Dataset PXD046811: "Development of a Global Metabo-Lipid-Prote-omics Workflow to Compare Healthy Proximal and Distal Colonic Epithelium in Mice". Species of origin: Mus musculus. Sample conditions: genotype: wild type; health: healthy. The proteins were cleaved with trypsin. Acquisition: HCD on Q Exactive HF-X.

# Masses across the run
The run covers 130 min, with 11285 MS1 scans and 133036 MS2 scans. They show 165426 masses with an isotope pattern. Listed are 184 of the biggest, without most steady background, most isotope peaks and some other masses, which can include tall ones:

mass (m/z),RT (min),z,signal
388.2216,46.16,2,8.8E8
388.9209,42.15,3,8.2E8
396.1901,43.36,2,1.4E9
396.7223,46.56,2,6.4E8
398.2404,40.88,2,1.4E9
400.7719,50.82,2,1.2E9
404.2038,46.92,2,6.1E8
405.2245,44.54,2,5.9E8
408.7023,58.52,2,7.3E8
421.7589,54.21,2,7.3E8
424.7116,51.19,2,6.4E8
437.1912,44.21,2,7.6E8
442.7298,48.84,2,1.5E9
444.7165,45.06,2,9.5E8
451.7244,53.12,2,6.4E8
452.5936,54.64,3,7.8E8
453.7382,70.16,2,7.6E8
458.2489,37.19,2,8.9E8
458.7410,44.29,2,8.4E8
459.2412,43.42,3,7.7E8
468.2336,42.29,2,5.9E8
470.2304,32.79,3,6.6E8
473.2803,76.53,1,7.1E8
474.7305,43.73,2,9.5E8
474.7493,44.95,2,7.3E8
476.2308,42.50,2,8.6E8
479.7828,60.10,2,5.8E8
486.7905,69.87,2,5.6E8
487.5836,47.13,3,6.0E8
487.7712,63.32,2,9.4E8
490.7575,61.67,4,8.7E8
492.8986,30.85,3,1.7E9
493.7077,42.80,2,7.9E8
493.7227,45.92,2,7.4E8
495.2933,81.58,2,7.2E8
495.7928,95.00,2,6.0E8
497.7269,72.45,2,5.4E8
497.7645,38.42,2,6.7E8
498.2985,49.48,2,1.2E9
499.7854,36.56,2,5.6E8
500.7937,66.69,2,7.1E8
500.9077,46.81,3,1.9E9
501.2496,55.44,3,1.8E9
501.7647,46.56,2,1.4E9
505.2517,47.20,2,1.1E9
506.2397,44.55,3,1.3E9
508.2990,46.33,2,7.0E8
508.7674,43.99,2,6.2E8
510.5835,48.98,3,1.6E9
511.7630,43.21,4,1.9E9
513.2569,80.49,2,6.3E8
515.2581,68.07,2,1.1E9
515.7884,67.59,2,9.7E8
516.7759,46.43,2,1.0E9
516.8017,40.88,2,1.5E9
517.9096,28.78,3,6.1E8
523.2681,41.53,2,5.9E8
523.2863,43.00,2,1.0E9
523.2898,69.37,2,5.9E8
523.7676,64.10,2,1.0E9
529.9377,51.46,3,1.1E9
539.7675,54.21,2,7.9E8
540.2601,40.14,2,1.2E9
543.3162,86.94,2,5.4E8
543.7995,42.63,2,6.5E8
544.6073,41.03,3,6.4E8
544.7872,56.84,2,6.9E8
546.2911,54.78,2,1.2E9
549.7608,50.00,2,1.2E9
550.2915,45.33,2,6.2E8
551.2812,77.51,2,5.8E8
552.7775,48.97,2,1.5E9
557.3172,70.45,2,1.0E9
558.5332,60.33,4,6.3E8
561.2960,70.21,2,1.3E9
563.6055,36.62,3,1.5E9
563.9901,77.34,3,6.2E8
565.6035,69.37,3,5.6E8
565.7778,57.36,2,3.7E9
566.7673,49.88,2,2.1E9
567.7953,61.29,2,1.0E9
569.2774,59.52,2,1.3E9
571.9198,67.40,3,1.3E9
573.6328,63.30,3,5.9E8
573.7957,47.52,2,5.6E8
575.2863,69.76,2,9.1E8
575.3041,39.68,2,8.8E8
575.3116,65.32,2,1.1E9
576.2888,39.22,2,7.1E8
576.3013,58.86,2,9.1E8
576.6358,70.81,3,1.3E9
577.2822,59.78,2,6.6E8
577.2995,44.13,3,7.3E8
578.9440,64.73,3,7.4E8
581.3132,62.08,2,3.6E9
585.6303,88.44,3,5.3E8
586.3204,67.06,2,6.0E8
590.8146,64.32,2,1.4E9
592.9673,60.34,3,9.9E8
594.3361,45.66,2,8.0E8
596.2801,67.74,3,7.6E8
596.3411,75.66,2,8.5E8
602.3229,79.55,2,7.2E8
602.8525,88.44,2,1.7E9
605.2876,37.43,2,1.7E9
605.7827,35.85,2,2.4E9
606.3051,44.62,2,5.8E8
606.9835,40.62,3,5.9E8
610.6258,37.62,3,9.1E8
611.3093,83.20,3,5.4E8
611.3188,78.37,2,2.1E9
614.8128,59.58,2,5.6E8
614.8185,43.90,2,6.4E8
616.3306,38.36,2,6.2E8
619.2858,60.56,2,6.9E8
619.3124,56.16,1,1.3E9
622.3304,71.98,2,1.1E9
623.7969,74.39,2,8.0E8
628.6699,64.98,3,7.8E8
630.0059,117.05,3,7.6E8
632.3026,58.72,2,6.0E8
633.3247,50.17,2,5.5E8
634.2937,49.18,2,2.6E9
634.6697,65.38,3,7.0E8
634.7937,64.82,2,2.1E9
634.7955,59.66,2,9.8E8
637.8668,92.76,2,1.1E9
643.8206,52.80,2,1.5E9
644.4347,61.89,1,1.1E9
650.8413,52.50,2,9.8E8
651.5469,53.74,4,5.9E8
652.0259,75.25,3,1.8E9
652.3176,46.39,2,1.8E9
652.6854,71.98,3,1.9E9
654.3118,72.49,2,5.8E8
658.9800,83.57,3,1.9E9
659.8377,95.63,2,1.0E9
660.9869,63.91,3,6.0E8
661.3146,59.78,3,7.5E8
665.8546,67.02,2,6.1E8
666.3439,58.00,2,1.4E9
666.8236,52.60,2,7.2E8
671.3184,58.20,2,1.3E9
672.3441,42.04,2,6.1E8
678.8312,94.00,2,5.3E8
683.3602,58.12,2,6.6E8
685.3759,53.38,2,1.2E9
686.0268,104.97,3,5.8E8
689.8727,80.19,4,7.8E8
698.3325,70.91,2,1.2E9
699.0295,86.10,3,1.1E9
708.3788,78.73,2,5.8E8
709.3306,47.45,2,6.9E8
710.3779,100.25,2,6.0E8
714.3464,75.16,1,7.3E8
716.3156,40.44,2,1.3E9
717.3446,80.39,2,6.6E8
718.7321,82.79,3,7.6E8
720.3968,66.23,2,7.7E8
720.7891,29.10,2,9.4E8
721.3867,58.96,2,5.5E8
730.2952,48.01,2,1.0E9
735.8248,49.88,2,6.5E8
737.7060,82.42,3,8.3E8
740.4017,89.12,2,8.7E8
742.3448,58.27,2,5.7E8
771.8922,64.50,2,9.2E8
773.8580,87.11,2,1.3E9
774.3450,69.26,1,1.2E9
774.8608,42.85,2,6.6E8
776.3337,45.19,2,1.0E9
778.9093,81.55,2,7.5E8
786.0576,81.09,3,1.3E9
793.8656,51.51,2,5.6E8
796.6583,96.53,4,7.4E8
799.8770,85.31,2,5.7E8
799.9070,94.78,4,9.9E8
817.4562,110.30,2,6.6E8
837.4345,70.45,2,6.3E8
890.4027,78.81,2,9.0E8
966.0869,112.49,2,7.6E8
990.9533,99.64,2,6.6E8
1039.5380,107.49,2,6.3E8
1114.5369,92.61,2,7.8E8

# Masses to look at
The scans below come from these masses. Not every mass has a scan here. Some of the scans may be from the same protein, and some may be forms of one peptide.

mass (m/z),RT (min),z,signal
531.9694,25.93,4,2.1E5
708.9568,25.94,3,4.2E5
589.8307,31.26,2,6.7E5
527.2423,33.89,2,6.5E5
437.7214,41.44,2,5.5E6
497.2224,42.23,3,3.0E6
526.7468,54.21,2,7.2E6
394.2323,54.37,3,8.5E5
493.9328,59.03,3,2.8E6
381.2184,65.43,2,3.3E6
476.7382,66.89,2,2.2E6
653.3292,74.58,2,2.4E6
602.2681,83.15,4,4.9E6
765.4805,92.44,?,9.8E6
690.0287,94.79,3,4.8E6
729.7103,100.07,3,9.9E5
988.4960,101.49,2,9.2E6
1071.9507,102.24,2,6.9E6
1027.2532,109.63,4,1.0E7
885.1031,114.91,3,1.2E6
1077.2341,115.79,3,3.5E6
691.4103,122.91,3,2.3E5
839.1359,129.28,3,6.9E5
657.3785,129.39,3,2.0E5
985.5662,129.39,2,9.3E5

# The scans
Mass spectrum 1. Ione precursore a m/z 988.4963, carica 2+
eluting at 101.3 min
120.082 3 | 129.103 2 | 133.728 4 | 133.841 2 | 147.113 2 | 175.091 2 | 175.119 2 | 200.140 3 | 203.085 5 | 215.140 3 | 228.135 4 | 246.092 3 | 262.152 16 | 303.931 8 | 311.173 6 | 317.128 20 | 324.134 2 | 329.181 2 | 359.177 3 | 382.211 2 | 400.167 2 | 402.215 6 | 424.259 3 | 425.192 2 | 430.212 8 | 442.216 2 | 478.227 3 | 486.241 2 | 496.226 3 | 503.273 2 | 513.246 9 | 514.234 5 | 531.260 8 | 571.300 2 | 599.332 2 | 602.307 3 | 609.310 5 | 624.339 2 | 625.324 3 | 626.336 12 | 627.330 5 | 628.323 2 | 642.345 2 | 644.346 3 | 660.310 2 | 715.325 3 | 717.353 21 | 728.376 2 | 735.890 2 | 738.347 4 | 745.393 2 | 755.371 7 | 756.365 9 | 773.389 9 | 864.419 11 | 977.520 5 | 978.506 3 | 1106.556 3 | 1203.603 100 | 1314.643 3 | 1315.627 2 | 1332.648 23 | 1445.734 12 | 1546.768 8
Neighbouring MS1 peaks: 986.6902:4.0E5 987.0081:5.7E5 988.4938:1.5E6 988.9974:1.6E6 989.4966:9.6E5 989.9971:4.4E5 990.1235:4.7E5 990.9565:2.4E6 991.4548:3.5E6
Peptide matches:
- AMNLTLEPEIFPAATDSR | 99%
Source protein: Aminoacylase-1 (Acy1, Q99JW2)
Peaks accounted for: 120.082 [imm F] | 175.091 [a2] | 175.119 [y1] | 200.140 [int NL-CO] | 203.085 [b2] | 215.140 [int LT] | 228.135 [int NL] | 246.092 [int MN] | 262.152 [y2] | 311.173 [int NLT-H2O] | 317.128 [b3] | 329.181 [int NLT] | 359.177 [int MNL] | 402.215 [a4] | 430.212 [b4] | 478.227 [y4] | 513.246 [b5-H2O] | 514.234 [b5-NH3] | 531.260 [b5] | 602.307 [y11^2] | 626.336 [b6-H2O] | 644.346 [b6] | 717.353 [y7] | 745.393 [a7] | 755.371 [b7-H2O] | 756.365 [b7-NH3] | 773.389 [b7] | 864.419 [y8] | 1106.556 [y10] | 1203.603 [y11] | 1314.643 [y12-H2O] | 1315.627 [y12-NH3] | 1332.648 [y12] | 1445.734 [y13] | 1546.768 [y14]

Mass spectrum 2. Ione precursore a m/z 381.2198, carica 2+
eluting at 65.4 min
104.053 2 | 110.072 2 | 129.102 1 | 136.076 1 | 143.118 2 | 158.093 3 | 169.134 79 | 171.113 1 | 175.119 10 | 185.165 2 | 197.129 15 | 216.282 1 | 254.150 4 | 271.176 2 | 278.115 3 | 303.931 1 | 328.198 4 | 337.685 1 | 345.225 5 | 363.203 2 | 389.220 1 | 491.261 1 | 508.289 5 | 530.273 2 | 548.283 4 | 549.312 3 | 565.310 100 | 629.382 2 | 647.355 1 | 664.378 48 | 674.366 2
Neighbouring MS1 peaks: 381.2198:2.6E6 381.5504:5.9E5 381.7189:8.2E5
Peptide matches:
- VPGYGIR | 70%
- other | 30%
Peaks accounted for: 136.076 [imm Y] | 143.118 [int GI-CO] | 158.093 [y1-NH3] | 169.134 [a2] | 171.113 [int GI] | 175.119 [y1] | 197.129 [b2] | 254.150 [b3] | 271.176 [y2-NH3] | 278.115 [int GYG] | 328.198 [y3-NH3] | 345.225 [y3] | 491.261 [y4-NH3] | 508.289 [y4] | 548.283 [y5-NH3] | 565.310 [y5]

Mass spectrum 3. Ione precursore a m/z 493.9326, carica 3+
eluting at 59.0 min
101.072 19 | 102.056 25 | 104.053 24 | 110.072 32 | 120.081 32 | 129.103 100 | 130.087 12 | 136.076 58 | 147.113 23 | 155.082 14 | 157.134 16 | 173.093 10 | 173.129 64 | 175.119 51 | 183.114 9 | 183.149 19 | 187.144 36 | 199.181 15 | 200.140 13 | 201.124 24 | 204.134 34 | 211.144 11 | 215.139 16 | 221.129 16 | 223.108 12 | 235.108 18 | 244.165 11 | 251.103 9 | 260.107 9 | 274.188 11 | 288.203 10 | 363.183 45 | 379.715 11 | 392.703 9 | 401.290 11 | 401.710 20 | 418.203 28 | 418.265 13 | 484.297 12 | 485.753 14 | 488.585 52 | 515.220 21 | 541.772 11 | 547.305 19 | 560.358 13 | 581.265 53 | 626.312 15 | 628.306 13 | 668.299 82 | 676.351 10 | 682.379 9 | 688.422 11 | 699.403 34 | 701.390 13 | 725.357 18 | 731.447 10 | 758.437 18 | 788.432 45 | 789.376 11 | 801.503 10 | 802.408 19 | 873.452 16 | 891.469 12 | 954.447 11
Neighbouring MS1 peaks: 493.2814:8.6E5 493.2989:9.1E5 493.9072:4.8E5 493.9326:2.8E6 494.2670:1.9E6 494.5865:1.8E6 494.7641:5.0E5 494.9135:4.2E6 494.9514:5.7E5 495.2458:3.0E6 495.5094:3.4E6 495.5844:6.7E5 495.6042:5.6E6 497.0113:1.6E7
Peptide matches:
- TLKIENISYQDR | 99%
Source protein: Neural cell adhesion molecule L1-like protein (Chl1, P70232)
Peaks accounted for: 101.072 [imm Q] | 102.056 [imm E] | 136.076 [imm Y] | 175.119 [y1] | 187.144 [a2] | 215.139 [b2] | 418.203 [y3] | 581.265 [y4] | 668.299 [y5] | 682.379 [b6-NH3] | 699.403 [b6]

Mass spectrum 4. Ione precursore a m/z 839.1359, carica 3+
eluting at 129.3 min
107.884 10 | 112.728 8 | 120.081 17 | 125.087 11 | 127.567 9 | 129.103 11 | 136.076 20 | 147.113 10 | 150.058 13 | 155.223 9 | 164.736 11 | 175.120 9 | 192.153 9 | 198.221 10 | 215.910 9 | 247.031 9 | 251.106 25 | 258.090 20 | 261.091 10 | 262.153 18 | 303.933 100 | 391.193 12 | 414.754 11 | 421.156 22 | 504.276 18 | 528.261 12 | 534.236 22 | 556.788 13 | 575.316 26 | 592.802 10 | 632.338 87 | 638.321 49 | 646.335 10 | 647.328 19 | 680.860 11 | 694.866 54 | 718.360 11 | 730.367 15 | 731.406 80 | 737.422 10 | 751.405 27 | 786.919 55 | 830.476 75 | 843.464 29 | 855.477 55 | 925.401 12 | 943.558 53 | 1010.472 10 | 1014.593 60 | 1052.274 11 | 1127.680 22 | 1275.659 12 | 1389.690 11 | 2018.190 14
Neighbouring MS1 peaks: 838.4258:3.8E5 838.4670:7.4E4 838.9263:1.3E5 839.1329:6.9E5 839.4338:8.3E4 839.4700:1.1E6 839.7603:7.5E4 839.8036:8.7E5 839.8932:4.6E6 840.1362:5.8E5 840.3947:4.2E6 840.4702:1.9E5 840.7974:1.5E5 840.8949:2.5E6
Peptide matches:
- FNQRVPIPC[Carbamidomethyl]YLIALVVGALESR | 99%
Source protein: Leukotriene A-4 hydrolase (Lta4h, P24527)
Peaks accounted for: 120.081 [imm F] | 136.076 [imm Y] | 175.120 [y1] | 258.090 [int PC[Carbamidomethyl]] | 262.153 [y2] | 391.193 [y3] | 421.156 [int PC[Carbamidomethyl]Y] | 504.276 [y4] | 534.236 [int IPC[Carbamidomethyl]Y] | 556.788 [b9^2] | 575.316 [y5] | 632.338 [y6] | 638.321 [b10^2] | 694.866 [b11^2] | 718.360 [int PC[Carbamidomethyl]YLIA] | 731.406 [y7] | 751.405 [b12^2] | 786.919 [b13^2] | 830.476 [y8] | 843.464 [b14^2] | 855.477 [b7] | 943.558 [y9] | 1014.593 [y10] | 1127.680 [y11]

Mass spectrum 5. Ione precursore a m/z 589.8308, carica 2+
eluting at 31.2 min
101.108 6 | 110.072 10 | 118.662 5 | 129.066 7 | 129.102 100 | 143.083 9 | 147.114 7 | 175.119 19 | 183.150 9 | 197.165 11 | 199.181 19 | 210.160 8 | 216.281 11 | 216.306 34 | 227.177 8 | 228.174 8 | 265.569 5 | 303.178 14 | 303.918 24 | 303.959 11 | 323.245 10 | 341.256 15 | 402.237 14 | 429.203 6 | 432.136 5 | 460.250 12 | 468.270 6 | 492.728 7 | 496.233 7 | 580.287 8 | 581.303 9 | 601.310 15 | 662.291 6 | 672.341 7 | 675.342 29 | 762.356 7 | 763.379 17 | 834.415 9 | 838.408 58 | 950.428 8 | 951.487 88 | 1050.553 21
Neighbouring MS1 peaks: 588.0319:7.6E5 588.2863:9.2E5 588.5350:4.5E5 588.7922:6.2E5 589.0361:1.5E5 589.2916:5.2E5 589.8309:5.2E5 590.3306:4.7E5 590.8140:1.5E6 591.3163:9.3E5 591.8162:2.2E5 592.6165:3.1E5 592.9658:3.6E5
Peptide matches:
- KVIYSQPSTR | 99%
Source protein: Junctional adhesion molecule A (F11r, O88792)
Peaks accounted for: 101.108 [a1] | 175.119 [y1] | 210.160 [b2-H2O] | 228.174 [b2] | 323.245 [b3-H2O] | 341.256 [b3] | 460.250 [y4] | 675.342 [y6] | 838.408 [y7] | 951.487 [y8] | 1050.553 [y9]

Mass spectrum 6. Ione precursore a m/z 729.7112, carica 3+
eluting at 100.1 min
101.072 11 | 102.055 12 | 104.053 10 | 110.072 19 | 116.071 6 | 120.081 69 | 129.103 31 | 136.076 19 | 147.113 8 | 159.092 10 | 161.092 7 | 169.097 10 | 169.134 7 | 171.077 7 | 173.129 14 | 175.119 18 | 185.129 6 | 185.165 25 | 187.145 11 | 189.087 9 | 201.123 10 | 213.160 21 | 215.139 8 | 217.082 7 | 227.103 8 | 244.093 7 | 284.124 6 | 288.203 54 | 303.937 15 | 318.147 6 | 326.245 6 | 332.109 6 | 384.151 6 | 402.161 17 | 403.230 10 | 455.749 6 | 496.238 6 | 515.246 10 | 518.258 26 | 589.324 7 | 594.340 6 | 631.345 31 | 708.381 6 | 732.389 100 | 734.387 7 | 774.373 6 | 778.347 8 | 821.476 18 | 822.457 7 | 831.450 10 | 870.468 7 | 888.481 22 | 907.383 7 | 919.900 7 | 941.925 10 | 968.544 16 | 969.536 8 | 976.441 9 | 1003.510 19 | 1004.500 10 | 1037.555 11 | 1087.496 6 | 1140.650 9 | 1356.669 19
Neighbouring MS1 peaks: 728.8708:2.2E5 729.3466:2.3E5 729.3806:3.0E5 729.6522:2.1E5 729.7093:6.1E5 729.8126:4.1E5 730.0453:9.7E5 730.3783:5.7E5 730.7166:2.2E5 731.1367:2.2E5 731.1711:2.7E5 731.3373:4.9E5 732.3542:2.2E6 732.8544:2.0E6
Peptide matches:
- VLIMHGGLFSEDGVTLDDIR | 99%
Source protein: Serine/threonine-protein phosphatase 5 (Ppp5c, Q60676)
Peaks accounted for: 102.055 [imm E] | 104.053 [imm M] | 110.072 [imm H] | 120.081 [imm F] | 173.129 [int VT-CO] | 175.119 [y1] | 185.165 [a2] | 187.145 [int TL-CO] | 189.087 [int SE-CO] | 201.123 [int VT] | 213.160 [b2] | 215.139 [int TL] | 217.082 [int SE] | 288.203 [y2] | 326.245 [b3] | 332.109 [int SED] | 403.230 [y3] | 518.258 [y4] | 594.340 [b5] | 631.345 [y5] | 708.381 [b7] | 732.389 [y6] | 821.476 [b8] | 831.450 [y7] | 870.468 [y8-H2O] | 888.481 [y8] | 968.544 [b9] | 1003.510 [y9] | 1037.555 [b10-H2O] | 1356.669 [b13]

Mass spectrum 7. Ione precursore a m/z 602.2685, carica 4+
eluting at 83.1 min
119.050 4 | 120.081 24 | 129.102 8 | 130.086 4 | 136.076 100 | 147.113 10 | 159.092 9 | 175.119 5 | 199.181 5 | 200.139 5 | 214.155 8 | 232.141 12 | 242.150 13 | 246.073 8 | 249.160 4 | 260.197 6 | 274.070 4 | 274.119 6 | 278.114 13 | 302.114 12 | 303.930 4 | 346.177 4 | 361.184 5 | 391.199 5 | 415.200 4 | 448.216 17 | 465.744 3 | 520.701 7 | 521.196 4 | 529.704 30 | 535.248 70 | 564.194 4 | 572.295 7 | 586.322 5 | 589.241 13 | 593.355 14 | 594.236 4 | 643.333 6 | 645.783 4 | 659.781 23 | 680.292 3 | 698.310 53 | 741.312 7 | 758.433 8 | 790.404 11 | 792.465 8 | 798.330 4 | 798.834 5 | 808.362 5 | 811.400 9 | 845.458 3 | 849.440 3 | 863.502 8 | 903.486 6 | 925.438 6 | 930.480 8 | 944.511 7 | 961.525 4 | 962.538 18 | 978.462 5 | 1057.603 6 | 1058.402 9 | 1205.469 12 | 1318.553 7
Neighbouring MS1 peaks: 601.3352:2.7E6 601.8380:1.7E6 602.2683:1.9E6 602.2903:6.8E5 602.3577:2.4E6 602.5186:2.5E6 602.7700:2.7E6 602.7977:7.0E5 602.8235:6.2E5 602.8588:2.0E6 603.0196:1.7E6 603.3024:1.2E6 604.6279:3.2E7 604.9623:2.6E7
Peptide matches:
- C[Carbamidomethyl]HEHYTTEFLYNLYSSEGR | 99%
Source protein: ATP-dependent 6-phosphofructokinase, liver type (Pfkl, P12382)
Peaks accounted for: 120.081 [imm F] | 136.076 [imm Y] | 175.119 [y1] | 232.141 [y2] | 278.114 [int YN] | 361.184 [y3] | 391.199 [int LYN] | 448.216 [y4] | 520.701 [b8-H2O^2] | 529.704 [b8^2] | 535.248 [y5] | 564.194 [b4] | 594.236 [b9-H2O^2] | 659.781 [b10^2] | 698.310 [y6] | 741.312 [b11^2] | 798.330 [b12^2] | 798.834 [b12^2 isotope] | 811.400 [y7] | 925.438 [y8] | 1058.402 [b8] | 1205.469 [b9] | 1318.553 [b10]

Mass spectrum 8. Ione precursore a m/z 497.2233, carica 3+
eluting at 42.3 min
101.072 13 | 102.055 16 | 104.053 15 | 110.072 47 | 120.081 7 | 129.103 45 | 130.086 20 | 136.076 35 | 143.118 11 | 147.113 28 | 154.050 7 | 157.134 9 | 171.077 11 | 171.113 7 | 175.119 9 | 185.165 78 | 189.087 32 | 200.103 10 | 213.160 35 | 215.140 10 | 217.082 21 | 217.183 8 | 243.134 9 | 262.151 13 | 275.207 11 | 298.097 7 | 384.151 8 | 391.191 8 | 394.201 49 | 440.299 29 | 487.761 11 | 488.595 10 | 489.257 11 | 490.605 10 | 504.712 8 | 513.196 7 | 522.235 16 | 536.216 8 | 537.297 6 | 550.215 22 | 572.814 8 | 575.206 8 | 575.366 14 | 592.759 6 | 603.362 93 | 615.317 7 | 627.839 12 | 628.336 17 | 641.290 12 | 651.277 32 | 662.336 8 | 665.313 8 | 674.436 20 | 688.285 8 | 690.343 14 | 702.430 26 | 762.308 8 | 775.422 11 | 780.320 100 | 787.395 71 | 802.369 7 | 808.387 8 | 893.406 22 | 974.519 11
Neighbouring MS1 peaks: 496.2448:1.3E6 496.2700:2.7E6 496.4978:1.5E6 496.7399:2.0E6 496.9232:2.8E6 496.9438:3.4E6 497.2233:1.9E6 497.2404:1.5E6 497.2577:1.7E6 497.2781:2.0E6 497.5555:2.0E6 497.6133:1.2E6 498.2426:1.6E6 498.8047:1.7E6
Peptide matches:
- HC[Carbamidomethyl]YNIHNC[Carbamidomethyl]IMK | 99%
Source protein: Properdin (Cfp, P11680)
Peaks accounted for: 104.053 [imm M] | 110.072 [imm H] | 129.103 [y1-H2O] | 130.086 [y1-NH3] | 136.076 [imm Y] | 147.113 [y1] | 298.097 [b2] | 550.215 [b8^2] | 575.206 [b4] | 665.313 [y5] | 688.285 [b5] | 802.369 [y6]
Probable co-eluting peptide: VLEEMESR/2 at m/z 496.74, with 175.119 [y1] | 213.160 [b2] | 262.151 [y2] | 391.191 [y3] | 522.235 [y4] | 651.277 [y5] | 780.320 [y6] | 893.406 [y7]

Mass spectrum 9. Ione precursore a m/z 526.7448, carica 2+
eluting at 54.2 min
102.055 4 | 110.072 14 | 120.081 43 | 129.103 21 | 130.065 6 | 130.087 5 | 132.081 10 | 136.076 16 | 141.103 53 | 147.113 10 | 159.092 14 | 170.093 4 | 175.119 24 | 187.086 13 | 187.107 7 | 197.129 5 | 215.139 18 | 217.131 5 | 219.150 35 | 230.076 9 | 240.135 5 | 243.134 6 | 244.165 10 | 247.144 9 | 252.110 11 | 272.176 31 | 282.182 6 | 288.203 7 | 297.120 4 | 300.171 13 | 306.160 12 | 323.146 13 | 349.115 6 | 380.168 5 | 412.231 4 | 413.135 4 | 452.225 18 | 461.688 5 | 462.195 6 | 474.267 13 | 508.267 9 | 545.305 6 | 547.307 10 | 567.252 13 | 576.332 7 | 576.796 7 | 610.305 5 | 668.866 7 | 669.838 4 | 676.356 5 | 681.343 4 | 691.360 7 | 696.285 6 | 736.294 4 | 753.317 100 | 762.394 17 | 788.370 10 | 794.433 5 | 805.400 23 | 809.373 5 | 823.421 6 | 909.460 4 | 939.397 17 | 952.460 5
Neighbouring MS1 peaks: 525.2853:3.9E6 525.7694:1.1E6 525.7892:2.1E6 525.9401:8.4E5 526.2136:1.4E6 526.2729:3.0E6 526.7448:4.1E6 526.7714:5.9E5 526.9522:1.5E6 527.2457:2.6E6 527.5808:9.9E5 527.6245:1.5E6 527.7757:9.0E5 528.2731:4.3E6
Peptide matches:
- LWGEDYNR | 99%
Source protein: Eukaryotic elongation factor 2 kinase (Eef2k, O08796)
Peaks accounted for: 102.055 [imm E] | 136.076 [imm Y] | 159.092 [imm W] | 175.119 [y1] | 272.176 [a2] | 300.171 [b2] | 452.225 [y3] | 461.688 [y7-NH3^2] | 567.252 [y4] | 736.294 [y6-NH3] | 753.317 [y6] | 939.397 [y7]

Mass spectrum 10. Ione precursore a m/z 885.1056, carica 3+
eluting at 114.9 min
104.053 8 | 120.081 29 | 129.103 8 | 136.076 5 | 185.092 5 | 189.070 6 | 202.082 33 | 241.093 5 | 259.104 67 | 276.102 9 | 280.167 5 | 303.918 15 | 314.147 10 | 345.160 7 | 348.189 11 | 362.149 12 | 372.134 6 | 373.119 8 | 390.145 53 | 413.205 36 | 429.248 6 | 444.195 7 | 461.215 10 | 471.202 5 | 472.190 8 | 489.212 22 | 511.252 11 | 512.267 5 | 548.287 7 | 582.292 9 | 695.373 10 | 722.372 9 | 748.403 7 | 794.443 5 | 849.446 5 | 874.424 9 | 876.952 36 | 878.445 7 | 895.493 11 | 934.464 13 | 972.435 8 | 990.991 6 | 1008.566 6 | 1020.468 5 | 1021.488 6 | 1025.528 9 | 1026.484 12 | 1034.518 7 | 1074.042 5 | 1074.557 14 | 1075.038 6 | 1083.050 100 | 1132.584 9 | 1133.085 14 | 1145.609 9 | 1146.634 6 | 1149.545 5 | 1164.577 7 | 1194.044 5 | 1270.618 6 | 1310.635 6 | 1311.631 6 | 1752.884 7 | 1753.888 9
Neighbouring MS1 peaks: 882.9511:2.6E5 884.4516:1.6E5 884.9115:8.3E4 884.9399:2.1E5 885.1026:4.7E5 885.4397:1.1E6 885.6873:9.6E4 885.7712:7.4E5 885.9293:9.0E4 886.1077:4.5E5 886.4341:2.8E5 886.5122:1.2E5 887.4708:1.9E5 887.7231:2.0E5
Peptide matches:
- NSGMVPSLDPFSEFHLTVLAYNSK | 99%
Source protein: Neural cell adhesion molecule L1-like protein (Chl1, P70232)
Peaks accounted for: 104.053 [imm M] | 120.081 [imm F] | 129.103 [y1-H2O] | 136.076 [imm Y] | 185.092 [int PS] | 189.070 [int GM] | 202.082 [b2] | 241.093 [b3-H2O] | 259.104 [b3] | 276.102 [int SGM] | 348.189 [y3] | 362.149 [a4] | 372.134 [b4-H2O] | 373.119 [b4-NH3] | 390.145 [b4] | 413.205 [int PSLD] | 461.215 [a5] | 471.202 [b5-H2O] | 472.190 [b5-NH3] | 489.212 [b5] | 511.252 [y4] | 582.292 [y5] | 695.373 [y6] | 794.443 [y7] | 876.952 [y15^2] | 895.493 [y8] | 934.464 [y16^2] | 1008.566 [y9] | 1025.528 [y18-H2O^2] | 1034.518 [y18^2] | 1074.042 [y19-H2O^2] | 1083.050 [y19^2] | 1132.584 [y20^2] | 1133.085 [y20^2 isotope] | 1752.884 [y15] | 1753.888 [y15 isotope]

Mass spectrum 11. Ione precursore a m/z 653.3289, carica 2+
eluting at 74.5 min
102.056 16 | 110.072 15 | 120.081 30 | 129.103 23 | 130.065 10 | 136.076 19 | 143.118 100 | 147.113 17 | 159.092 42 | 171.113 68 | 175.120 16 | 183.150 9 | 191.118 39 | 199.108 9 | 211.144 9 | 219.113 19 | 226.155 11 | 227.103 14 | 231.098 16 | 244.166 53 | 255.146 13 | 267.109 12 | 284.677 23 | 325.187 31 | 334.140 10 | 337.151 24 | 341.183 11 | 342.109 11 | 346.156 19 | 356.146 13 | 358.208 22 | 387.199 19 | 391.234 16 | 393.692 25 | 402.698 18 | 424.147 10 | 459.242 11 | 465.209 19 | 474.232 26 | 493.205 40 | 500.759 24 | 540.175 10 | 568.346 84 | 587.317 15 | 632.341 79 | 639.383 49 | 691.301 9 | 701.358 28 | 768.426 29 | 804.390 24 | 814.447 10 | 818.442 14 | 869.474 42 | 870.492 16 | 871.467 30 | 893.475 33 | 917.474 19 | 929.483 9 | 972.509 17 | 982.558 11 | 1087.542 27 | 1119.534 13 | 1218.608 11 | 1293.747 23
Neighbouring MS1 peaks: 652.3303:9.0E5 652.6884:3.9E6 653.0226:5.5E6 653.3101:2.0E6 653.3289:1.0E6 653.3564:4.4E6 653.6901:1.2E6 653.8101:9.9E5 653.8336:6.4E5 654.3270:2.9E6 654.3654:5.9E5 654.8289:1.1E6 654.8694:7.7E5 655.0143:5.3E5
Peptide matches:
- AFDTGLNLSPDR | 99%
Source protein: Eukaryotic elongation factor 2 kinase (Eef2k, O08796)
Peaks accounted for: 120.081 [imm F] | 175.120 [y1] | 191.118 [a2] | 219.113 [b2] | 334.140 [b3] | 387.199 [y3] | 474.232 [y4] | 587.317 [y5] | 701.358 [y6] | 814.447 [y7] | 871.467 [y8] | 972.509 [y9] | 1087.542 [y10]
Probable co-eluting peptide: VAPEEHPVLLTEAPLNPK/3 at m/z 652.03, with 147.113 [y1] | 171.113 [b2] | 244.166 [y2] | 358.208 [y3] | 568.346 [y5] | 639.383 [y6] | 768.426 [y7] | 869.474 [y8] | 982.558 [y9]

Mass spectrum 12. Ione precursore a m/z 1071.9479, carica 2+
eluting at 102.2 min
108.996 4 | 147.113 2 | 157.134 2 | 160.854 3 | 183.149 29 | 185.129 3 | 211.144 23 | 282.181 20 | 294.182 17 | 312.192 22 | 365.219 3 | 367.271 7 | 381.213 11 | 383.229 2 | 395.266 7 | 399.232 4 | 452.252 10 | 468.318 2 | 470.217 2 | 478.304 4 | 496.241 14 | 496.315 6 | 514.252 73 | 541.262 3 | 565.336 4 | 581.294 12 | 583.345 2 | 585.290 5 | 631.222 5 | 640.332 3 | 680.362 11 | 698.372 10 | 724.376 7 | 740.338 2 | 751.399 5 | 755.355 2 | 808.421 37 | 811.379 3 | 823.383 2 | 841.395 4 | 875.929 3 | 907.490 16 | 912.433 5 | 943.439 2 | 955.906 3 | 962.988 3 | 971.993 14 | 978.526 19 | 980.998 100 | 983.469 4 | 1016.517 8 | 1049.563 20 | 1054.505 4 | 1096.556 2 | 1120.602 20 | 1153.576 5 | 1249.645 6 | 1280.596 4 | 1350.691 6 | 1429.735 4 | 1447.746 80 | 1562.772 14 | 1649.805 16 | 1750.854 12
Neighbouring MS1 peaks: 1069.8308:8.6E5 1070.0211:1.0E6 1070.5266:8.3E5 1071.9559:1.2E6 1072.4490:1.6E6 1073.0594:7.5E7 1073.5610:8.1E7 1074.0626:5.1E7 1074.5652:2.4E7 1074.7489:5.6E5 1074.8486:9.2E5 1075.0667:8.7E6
Peptide matches:
- MTPTDDSDPWWAAFSGAC[Carbamidomethyl]K | 90%
Source protein: Aminoacylase-1 (Acy1, Q99JW2)
Peaks accounted for: 147.113 [y1] | 740.338 [y7] | 811.379 [y8] | 955.906 [y17^2] | 1280.596 [y11]

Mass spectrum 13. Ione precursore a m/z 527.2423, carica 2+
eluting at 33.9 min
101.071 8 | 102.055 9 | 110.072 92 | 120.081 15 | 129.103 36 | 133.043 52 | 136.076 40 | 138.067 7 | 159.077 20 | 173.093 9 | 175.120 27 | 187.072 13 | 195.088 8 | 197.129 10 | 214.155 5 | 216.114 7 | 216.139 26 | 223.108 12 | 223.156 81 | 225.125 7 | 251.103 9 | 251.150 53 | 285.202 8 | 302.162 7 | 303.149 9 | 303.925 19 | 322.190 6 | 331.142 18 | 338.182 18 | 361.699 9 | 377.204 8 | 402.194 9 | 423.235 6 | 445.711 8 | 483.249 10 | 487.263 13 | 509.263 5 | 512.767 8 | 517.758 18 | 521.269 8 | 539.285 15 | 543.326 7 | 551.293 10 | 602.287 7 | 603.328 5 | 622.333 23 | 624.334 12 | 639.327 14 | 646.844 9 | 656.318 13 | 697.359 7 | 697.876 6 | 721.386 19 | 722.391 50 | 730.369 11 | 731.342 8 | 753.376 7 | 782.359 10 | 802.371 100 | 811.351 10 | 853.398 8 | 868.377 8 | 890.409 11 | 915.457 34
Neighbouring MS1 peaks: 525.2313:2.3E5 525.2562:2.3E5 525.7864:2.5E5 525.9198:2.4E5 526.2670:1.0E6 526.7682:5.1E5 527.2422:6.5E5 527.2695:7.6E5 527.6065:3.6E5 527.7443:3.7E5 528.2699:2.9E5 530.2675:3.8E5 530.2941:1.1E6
Peptide matches:
- EAAC[Carbamidomethyl]AQTFR | 90%
Source protein: Atypical kinase COQ8B, mitochondrial (Coq8b, Q566J8)
Peaks accounted for: 101.071 [imm Q] | 102.055 [a1] | 120.081 [imm F] | 133.043 [imm C(cam)] | 173.093 [a2] | 175.120 [y1] | 322.190 [y2] | 423.235 [y3] | 551.293 [y4] | 622.333 [y5] | 782.359 [y6] | 853.398 [y7]

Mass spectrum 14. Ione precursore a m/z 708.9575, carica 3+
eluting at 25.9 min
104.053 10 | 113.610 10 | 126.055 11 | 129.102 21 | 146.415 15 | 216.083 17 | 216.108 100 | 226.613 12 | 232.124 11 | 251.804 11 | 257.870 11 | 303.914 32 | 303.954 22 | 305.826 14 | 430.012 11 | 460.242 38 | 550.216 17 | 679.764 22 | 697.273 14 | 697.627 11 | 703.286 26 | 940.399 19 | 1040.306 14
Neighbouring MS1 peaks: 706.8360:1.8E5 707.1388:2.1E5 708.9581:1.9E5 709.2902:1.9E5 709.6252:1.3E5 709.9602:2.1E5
Peptide matches:
- MDNHRDSENSGDSGYPSEK | 60%
- other | 40%
Source protein: Eukaryotic elongation factor 2 kinase (Eef2k, O08796), if the peptide is right
Peaks accounted for: 104.053 [imm M] | 129.102 [y1-H2O] | 460.242 [y4] | 550.216 [b9^2] | 679.764 [b12^2] | 703.286 [parent-NH3^3]

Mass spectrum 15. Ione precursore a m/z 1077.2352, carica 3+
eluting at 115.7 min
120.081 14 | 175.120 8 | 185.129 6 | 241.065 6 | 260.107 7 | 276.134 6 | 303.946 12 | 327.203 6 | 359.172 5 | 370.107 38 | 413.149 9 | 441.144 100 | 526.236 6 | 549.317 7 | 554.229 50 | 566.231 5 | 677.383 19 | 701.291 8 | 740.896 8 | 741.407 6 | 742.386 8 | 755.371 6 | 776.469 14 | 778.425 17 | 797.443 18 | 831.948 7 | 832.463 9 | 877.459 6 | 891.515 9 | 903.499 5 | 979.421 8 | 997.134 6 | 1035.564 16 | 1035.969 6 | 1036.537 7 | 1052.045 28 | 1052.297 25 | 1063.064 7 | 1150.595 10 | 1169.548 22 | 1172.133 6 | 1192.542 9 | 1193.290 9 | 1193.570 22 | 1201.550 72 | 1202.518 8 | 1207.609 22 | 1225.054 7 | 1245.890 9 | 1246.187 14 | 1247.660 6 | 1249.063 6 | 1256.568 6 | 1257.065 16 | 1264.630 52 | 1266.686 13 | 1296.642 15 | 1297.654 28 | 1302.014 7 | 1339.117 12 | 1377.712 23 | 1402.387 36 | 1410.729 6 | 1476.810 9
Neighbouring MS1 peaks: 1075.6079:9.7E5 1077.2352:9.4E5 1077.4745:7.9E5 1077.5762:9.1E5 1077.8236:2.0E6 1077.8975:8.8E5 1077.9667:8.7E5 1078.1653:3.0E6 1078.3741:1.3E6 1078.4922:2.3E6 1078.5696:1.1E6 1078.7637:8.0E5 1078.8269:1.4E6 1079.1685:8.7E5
Peptide matches:
- LAAAYNLLQHGITNLC[Carbamidomethyl]VIGGDGSLTGANIFR | 99%
Source protein: ATP-dependent 6-phosphofructokinase, liver type (Pfkl, P12382)
Peaks accounted for: 120.081 [imm F] | 175.120 [y1] | 185.129 [b2] | 327.203 [b4] | 549.317 [y4] | 677.383 [y6] | 740.896 [b14^2] | 778.425 [y7] | 797.443 [b15^2] | 877.459 [b16^2] | 891.515 [y8] | 1035.564 [y10] | 1150.595 [y11] | 1207.609 [y12] | 1264.630 [y13] | 1377.712 [y14]

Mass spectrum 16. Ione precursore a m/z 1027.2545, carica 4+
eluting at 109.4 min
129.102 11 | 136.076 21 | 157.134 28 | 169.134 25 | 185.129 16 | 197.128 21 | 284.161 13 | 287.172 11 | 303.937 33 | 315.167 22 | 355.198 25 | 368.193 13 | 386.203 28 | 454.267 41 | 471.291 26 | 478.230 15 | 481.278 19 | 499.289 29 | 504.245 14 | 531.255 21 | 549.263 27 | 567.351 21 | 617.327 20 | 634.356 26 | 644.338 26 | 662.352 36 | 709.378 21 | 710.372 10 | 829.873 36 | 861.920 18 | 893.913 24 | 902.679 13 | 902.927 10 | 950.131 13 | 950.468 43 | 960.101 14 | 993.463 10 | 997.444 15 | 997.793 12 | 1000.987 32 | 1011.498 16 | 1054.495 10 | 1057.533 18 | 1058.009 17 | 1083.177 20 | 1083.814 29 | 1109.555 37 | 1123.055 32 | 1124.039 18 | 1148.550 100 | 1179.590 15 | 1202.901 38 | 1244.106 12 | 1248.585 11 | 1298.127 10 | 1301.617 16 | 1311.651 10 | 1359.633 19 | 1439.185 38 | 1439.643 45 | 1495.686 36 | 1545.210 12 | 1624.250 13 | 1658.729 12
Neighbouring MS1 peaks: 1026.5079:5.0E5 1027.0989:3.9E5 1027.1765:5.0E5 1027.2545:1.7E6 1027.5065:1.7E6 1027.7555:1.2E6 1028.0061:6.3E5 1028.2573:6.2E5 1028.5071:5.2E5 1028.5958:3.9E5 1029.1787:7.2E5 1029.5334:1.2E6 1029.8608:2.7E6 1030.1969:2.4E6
Peptide matches: no confident match

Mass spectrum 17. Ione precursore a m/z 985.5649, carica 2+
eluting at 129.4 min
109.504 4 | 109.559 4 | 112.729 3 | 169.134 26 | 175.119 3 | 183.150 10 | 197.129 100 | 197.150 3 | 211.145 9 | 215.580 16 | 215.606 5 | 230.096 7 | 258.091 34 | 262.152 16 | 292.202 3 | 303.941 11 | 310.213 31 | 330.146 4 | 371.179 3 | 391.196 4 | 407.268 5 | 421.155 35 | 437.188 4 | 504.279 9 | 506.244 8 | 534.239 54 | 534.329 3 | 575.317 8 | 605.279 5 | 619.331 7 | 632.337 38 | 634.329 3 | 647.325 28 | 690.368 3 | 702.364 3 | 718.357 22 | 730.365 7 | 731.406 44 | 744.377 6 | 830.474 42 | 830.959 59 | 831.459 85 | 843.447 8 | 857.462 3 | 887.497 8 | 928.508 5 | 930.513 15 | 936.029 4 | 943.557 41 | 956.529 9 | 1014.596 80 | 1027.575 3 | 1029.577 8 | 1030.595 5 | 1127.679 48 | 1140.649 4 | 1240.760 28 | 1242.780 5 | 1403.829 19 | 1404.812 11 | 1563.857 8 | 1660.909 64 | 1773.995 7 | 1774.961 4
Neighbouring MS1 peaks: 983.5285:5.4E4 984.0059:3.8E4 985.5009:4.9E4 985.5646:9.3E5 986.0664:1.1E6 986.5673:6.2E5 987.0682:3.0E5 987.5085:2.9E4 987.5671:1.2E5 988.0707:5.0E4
Compared with scan 4, this peptide measures about 545.27 Da lighter. Shared peaks include that scan's y4, y5, y6, y7, y8, y9, y10 and y11. Shifted by that mass: scan 4's b7 to 310.213 (b3 here).
Peptide matches:
- VPIPC[Carbamidomethyl]YLIALVVGALESR | 99%
Source protein: Leukotriene A-4 hydrolase (Lta4h, P24527)
Peaks accounted for: 169.134 [a2] | 175.119 [y1] | 183.150 [int PI-CO] | 197.129 [b2] | 211.145 [int PI] | 230.096 [int PC[Carbamidomethyl]-CO] | 258.091 [int PC[Carbamidomethyl]] | 262.152 [y2] | 292.202 [b3-H2O] | 310.213 [b3] | 391.196 [y3] | 407.268 [b4] | 421.155 [int PC[Carbamidomethyl]Y] | 437.188 [int C[Carbamidomethyl]YL] | 504.279 [y4] | 534.239 [int IPC[Carbamidomethyl]Y] | 575.317 [y5] | 632.337 [y6] | 647.325 [int PC[Carbamidomethyl]YLI] | 702.364 [a6] | 718.357 [int PC[Carbamidomethyl]YLIA] | 730.365 [b6] | 731.406 [y7] | 744.377 [int PIPC[Carbamidomethyl]YL] | 830.474 [y8] | 830.959 [y15^2] | 831.459 [y15^2 isotope] | 843.447 [b7] | 887.497 [y16^2] | 936.029 [y17^2] | 943.557 [y9] | 956.529 [b8] | 1014.596 [y10] | 1027.575 [b9] | 1127.679 [y11] | 1140.649 [b10] | 1240.760 [y12] | 1403.829 [y13] | 1563.857 [y14] | 1660.909 [y15] | 1773.995 [y16]

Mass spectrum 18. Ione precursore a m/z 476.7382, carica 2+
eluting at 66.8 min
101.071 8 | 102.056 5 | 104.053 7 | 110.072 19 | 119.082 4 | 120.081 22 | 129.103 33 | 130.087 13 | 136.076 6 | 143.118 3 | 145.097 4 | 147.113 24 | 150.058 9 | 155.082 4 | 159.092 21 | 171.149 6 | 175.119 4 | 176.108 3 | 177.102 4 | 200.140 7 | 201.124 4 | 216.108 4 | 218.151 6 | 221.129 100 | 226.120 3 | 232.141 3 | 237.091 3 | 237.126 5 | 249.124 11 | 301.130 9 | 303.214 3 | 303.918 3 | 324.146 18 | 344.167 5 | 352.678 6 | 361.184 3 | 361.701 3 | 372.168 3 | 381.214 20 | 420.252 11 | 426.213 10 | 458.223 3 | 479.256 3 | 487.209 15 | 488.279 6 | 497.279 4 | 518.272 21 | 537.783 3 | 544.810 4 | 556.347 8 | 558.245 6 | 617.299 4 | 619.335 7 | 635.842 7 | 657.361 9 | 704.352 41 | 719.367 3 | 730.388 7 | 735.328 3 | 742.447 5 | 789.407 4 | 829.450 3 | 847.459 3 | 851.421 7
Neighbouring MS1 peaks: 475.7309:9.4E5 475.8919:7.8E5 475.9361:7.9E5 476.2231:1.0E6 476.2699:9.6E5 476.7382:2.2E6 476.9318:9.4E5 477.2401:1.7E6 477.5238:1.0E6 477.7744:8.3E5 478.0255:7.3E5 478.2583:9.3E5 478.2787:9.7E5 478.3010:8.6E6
Peptide matches:
- TFGEEIEK | 85%
- other | 15%
Source protein: Protein Mx1 (Mx1, Q3UD61)
Peaks accounted for: 102.056 [imm E] | 120.081 [imm F] | 129.103 [y1-H2O] | 130.087 [y1-NH3] | 147.113 [y1] | 221.129 [a2] | 249.124 [b2] | 344.167 [y6-NH3^2] | 352.678 [y6^2] | 426.213 [y7^2] | 704.352 [y6] | 851.421 [y7]

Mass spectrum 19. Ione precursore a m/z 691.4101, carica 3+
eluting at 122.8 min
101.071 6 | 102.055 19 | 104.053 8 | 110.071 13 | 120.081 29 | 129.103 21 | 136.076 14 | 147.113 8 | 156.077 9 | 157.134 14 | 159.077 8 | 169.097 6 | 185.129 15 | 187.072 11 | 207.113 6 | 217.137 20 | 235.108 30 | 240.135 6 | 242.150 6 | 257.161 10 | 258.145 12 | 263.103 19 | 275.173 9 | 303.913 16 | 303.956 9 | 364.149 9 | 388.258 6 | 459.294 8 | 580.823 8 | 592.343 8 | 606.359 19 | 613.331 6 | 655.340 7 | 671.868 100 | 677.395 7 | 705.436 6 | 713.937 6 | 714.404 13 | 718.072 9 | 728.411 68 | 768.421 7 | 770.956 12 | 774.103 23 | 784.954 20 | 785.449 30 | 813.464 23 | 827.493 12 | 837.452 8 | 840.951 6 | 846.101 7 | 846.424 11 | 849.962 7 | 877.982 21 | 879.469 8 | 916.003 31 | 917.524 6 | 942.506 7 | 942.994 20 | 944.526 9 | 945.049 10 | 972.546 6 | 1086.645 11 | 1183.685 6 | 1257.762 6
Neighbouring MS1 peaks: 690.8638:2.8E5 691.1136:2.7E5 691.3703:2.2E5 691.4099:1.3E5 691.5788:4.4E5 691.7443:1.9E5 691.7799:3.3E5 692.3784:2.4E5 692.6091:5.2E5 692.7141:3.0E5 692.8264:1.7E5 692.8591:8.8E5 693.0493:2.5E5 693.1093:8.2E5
Peptide matches:
- LASFGGLAVGLGLGALAEVTKK | 60%
- other | 40%
Source protein: Atypical kinase COQ8B, mitochondrial (Coq8b, Q566J8), if the peptide is right
Peaks accounted for: 102.055 [imm E] | 120.081 [imm F] | 129.103 [y1-H2O] | 147.113 [y1] | 157.134 [a2] | 185.129 [b2] | 713.937 [y15^2] | 827.493 [y18^2] | 1086.645 [y11]

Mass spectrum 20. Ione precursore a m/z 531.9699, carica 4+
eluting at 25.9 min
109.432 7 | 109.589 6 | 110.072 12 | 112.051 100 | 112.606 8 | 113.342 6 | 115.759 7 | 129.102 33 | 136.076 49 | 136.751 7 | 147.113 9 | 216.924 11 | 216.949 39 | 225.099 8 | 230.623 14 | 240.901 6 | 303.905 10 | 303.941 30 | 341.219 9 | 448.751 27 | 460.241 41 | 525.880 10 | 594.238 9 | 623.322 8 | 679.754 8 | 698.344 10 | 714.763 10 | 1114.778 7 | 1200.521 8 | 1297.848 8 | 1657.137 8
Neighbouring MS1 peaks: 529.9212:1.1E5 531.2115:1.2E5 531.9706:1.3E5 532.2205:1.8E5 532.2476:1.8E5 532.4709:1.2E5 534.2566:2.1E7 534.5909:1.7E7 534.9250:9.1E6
Peptide matches:
- MDNHRDSENSGDSGYPSEK | 60%
- other | 40%
Source protein: Eukaryotic elongation factor 2 kinase (Eef2k, O08796), if the peptide is right
Peaks accounted for: 110.072 [imm H] | 129.102 [y1-H2O] | 136.076 [imm Y] | 147.113 [y1] | 230.623 [y4^2] | 460.241 [y4] | 679.754 [b12^2] | 714.763 [b13-NH3^2]

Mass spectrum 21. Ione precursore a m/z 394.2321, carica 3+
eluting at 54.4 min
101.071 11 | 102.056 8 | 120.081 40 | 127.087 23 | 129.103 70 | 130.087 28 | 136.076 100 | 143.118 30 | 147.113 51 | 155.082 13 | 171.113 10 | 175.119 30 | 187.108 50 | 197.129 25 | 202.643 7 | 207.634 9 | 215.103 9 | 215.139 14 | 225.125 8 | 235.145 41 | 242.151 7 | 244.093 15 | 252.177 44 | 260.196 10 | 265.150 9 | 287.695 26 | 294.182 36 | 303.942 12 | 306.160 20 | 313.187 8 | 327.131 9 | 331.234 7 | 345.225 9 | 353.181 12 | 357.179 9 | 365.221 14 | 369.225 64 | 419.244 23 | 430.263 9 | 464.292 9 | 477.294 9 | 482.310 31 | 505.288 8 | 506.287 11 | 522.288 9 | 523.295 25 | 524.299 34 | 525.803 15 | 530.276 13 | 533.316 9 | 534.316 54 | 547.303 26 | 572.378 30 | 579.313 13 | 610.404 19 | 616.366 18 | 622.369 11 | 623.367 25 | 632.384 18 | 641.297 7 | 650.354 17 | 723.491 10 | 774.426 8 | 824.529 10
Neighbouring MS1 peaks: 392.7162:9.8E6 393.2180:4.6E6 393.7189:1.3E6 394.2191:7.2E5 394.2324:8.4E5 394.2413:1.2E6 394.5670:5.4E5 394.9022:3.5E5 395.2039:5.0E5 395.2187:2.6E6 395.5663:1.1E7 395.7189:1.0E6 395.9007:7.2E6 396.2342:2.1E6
Peptide matches:
- RKFVADGIFK | 99%
Source protein: Small ribosomal subunit protein uS3 (Rps3, P62908)
Peaks accounted for: 120.081 [imm F] | 129.103 [y1-H2O] | 130.087 [y1-NH3] | 147.113 [y1] | 207.634 [b3-H2O^2] | 294.182 [y2] | 464.292 [y4] | 579.313 [y5] | 650.354 [y6] | 774.426 [b7]
Probable co-eluting peptide: INETLKLPPR/3 at m/z 394.24, with 175.119 [y1] | 357.179 [b3] | 369.225 [y3] | 482.310 [y4] | 610.404 [y5] | 723.491 [y6]

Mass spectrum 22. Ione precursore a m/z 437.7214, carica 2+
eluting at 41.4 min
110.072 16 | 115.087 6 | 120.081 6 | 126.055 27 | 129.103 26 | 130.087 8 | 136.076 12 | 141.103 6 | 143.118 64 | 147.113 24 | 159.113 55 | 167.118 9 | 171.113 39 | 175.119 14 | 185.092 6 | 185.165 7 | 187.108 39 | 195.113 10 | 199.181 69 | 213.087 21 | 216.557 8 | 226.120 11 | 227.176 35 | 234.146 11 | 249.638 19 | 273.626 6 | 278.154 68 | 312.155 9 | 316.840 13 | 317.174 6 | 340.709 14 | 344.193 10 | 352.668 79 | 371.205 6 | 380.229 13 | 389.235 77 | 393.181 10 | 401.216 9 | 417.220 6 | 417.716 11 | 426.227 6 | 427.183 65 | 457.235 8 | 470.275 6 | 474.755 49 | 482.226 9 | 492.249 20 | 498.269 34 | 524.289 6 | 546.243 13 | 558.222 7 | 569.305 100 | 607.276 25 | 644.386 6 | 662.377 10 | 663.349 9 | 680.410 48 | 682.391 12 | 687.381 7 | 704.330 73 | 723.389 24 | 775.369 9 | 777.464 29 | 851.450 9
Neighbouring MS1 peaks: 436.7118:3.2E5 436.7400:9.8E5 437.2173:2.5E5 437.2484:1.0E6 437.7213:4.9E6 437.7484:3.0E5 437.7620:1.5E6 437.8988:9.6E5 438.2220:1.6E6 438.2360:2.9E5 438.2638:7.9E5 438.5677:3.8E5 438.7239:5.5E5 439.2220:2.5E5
Peptide matches:
- VAPDVDMK | 99%
Source protein: Aminoacylase-1 (Acy1, Q99JW2)
Peaks accounted for: 129.103 [y1-H2O] | 130.087 [y1-NH3] | 143.118 [a2] | 147.113 [y1] | 171.113 [b2] | 278.154 [y2] | 312.155 [int PDV] | 352.668 [y6^2] | 393.181 [y3] | 427.183 [int PDVD] | 492.249 [y4] | 558.222 [int PDVDM] | 607.276 [y5] | 704.330 [y6] | 775.369 [y7]

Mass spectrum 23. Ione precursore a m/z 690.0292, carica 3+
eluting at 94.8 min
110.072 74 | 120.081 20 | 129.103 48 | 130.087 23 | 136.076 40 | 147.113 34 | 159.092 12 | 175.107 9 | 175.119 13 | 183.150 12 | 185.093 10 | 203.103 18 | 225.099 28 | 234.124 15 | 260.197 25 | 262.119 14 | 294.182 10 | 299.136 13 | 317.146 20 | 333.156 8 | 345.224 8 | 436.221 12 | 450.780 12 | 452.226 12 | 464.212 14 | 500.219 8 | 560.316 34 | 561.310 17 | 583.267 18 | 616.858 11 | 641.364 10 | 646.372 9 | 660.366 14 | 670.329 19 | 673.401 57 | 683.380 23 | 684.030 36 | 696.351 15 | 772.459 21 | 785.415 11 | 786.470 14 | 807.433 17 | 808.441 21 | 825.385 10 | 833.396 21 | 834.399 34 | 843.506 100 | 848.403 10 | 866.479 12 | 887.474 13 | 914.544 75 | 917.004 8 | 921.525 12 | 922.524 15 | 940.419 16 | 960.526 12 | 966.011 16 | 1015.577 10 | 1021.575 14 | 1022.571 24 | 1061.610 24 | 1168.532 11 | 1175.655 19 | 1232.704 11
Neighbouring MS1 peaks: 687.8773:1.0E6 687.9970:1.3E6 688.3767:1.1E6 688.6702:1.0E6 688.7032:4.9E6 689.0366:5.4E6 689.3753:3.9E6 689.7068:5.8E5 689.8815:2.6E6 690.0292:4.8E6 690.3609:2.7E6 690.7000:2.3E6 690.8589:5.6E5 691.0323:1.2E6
Peptide matches:
- HSNLMLEDLDKAQEAILK | 99%
Source protein: Band 4.1-like protein 2 (Epb41l2, O70318)
Peaks accounted for: 110.072 [imm H] | 129.103 [y1-H2O] | 130.087 [y1-NH3] | 147.113 [y1] | 225.099 [b2] | 260.197 [y2] | 450.780 [y8^2] | 452.226 [b4] | 583.267 [b5] | 684.030 [parent-H2O^3] | 696.351 [b6] | 772.459 [y7] | 848.403 [b15^2] | 940.419 [b8] | 966.011 [y17^2] | 1015.577 [y9] | 1168.532 [b10]
Probable co-eluting peptide: TTNFAGILSQGLR/2 at m/z 689.38, with 175.119 [y1] | 203.103 [b2] | 317.146 [b3] | 345.224 [y3] | 464.212 [b4] | 560.316 [y5] | 673.401 [y6] | 843.506 [y8] | 914.544 [y9] | 1061.610 [y10] | 1175.655 [y11]

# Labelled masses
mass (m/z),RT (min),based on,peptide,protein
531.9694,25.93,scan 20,MDNHRDSENSGDSGYPSEK (uncertain),"Eef2k, if the peptide is right"
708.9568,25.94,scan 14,MDNHRDSENSGDSGYPSEK (uncertain),"Eef2k, if the peptide is right"
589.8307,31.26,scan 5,KVIYSQPSTR,F11r
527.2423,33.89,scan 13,EAAC[Carbamidomethyl]AQTFR,Coq8b
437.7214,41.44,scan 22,VAPDVDMK,Acy1
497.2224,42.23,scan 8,HC[Carbamidomethyl]YNIHNC[Carbamidomethyl]IMK,Cfp
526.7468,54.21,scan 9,LWGEDYNR,Eef2k
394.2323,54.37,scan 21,RKFVADGIFK,Rps3
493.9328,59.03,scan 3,TLKIENISYQDR,Chl1
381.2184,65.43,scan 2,VPGYGIR (uncertain),-
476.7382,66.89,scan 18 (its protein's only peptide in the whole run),TFGEEIEK,Mx1 (rests on one peptide)
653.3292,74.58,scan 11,AFDTGLNLSPDR,Eef2k
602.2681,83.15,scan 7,C[Carbamidomethyl]HEHYTTEFLYNLYSSEGR,Pfkl
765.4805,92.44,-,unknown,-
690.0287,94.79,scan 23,HSNLMLEDLDKAQEAILK,Epb41l2
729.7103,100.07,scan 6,VLIMHGGLFSEDGVTLDDIR,Ppp5c
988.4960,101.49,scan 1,AMNLTLEPEIFPAATDSR,Acy1
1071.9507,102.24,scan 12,MTPTDDSDPWWAAFSGAC[Carbamidomethyl]K,Acy1
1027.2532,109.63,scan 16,unknown,-
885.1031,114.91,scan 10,NSGMVPSLDPFSEFHLTVLAYNSK,Chl1
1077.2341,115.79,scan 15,LAAAYNLLQHGITNLC[Carbamidomethyl]VIGGDGSLTGANIFR,Pfkl
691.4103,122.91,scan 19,LASFGGLAVGLGLGALAEVTKK (uncertain),"Coq8b, if the peptide is right"
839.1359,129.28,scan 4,FNQRVPIPC[Carbamidomethyl]YLIALVVGALESR,Lta4h
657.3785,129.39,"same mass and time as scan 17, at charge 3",VPIPC[Carbamidomethyl]YLIALVVGALESR,Lta4h
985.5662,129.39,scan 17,VPIPC[Carbamidomethyl]YLIALVVGALESR,Lta4h

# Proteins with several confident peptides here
- Scans 1, 12 and 22: 3 peptides of Aminoacylase-1 (Acy1, Q99JW2). These scans cover residues 277-284 and 314-350 of its 408 residues.
- Scans 3 and 10: 2 peptides of Neural cell adhesion molecule L1-like protein (Chl1, P70232). These scans cover residues 294-305 and 875-898 of its 1209 residues.
- Scans 4 and 17: 2 peptides of Leukotriene A-4 hydrolase (Lta4h, P24527). These scans cover residues 192-213 of its 611 residues.
- Scans 7 and 15: 2 peptides of ATP-dependent 6-phosphofructokinase, liver type (Pfkl, P12382). These scans cover residues 99-129 and 630-648 of its 780 residues.
- Scans 9 and 11: 2 peptides of Eukaryotic elongation factor 2 kinase (Eef2k, O08796). These scans cover residues 192-199 and 618-629 of its 724 residues. Scans 14 and 20 may belong here too.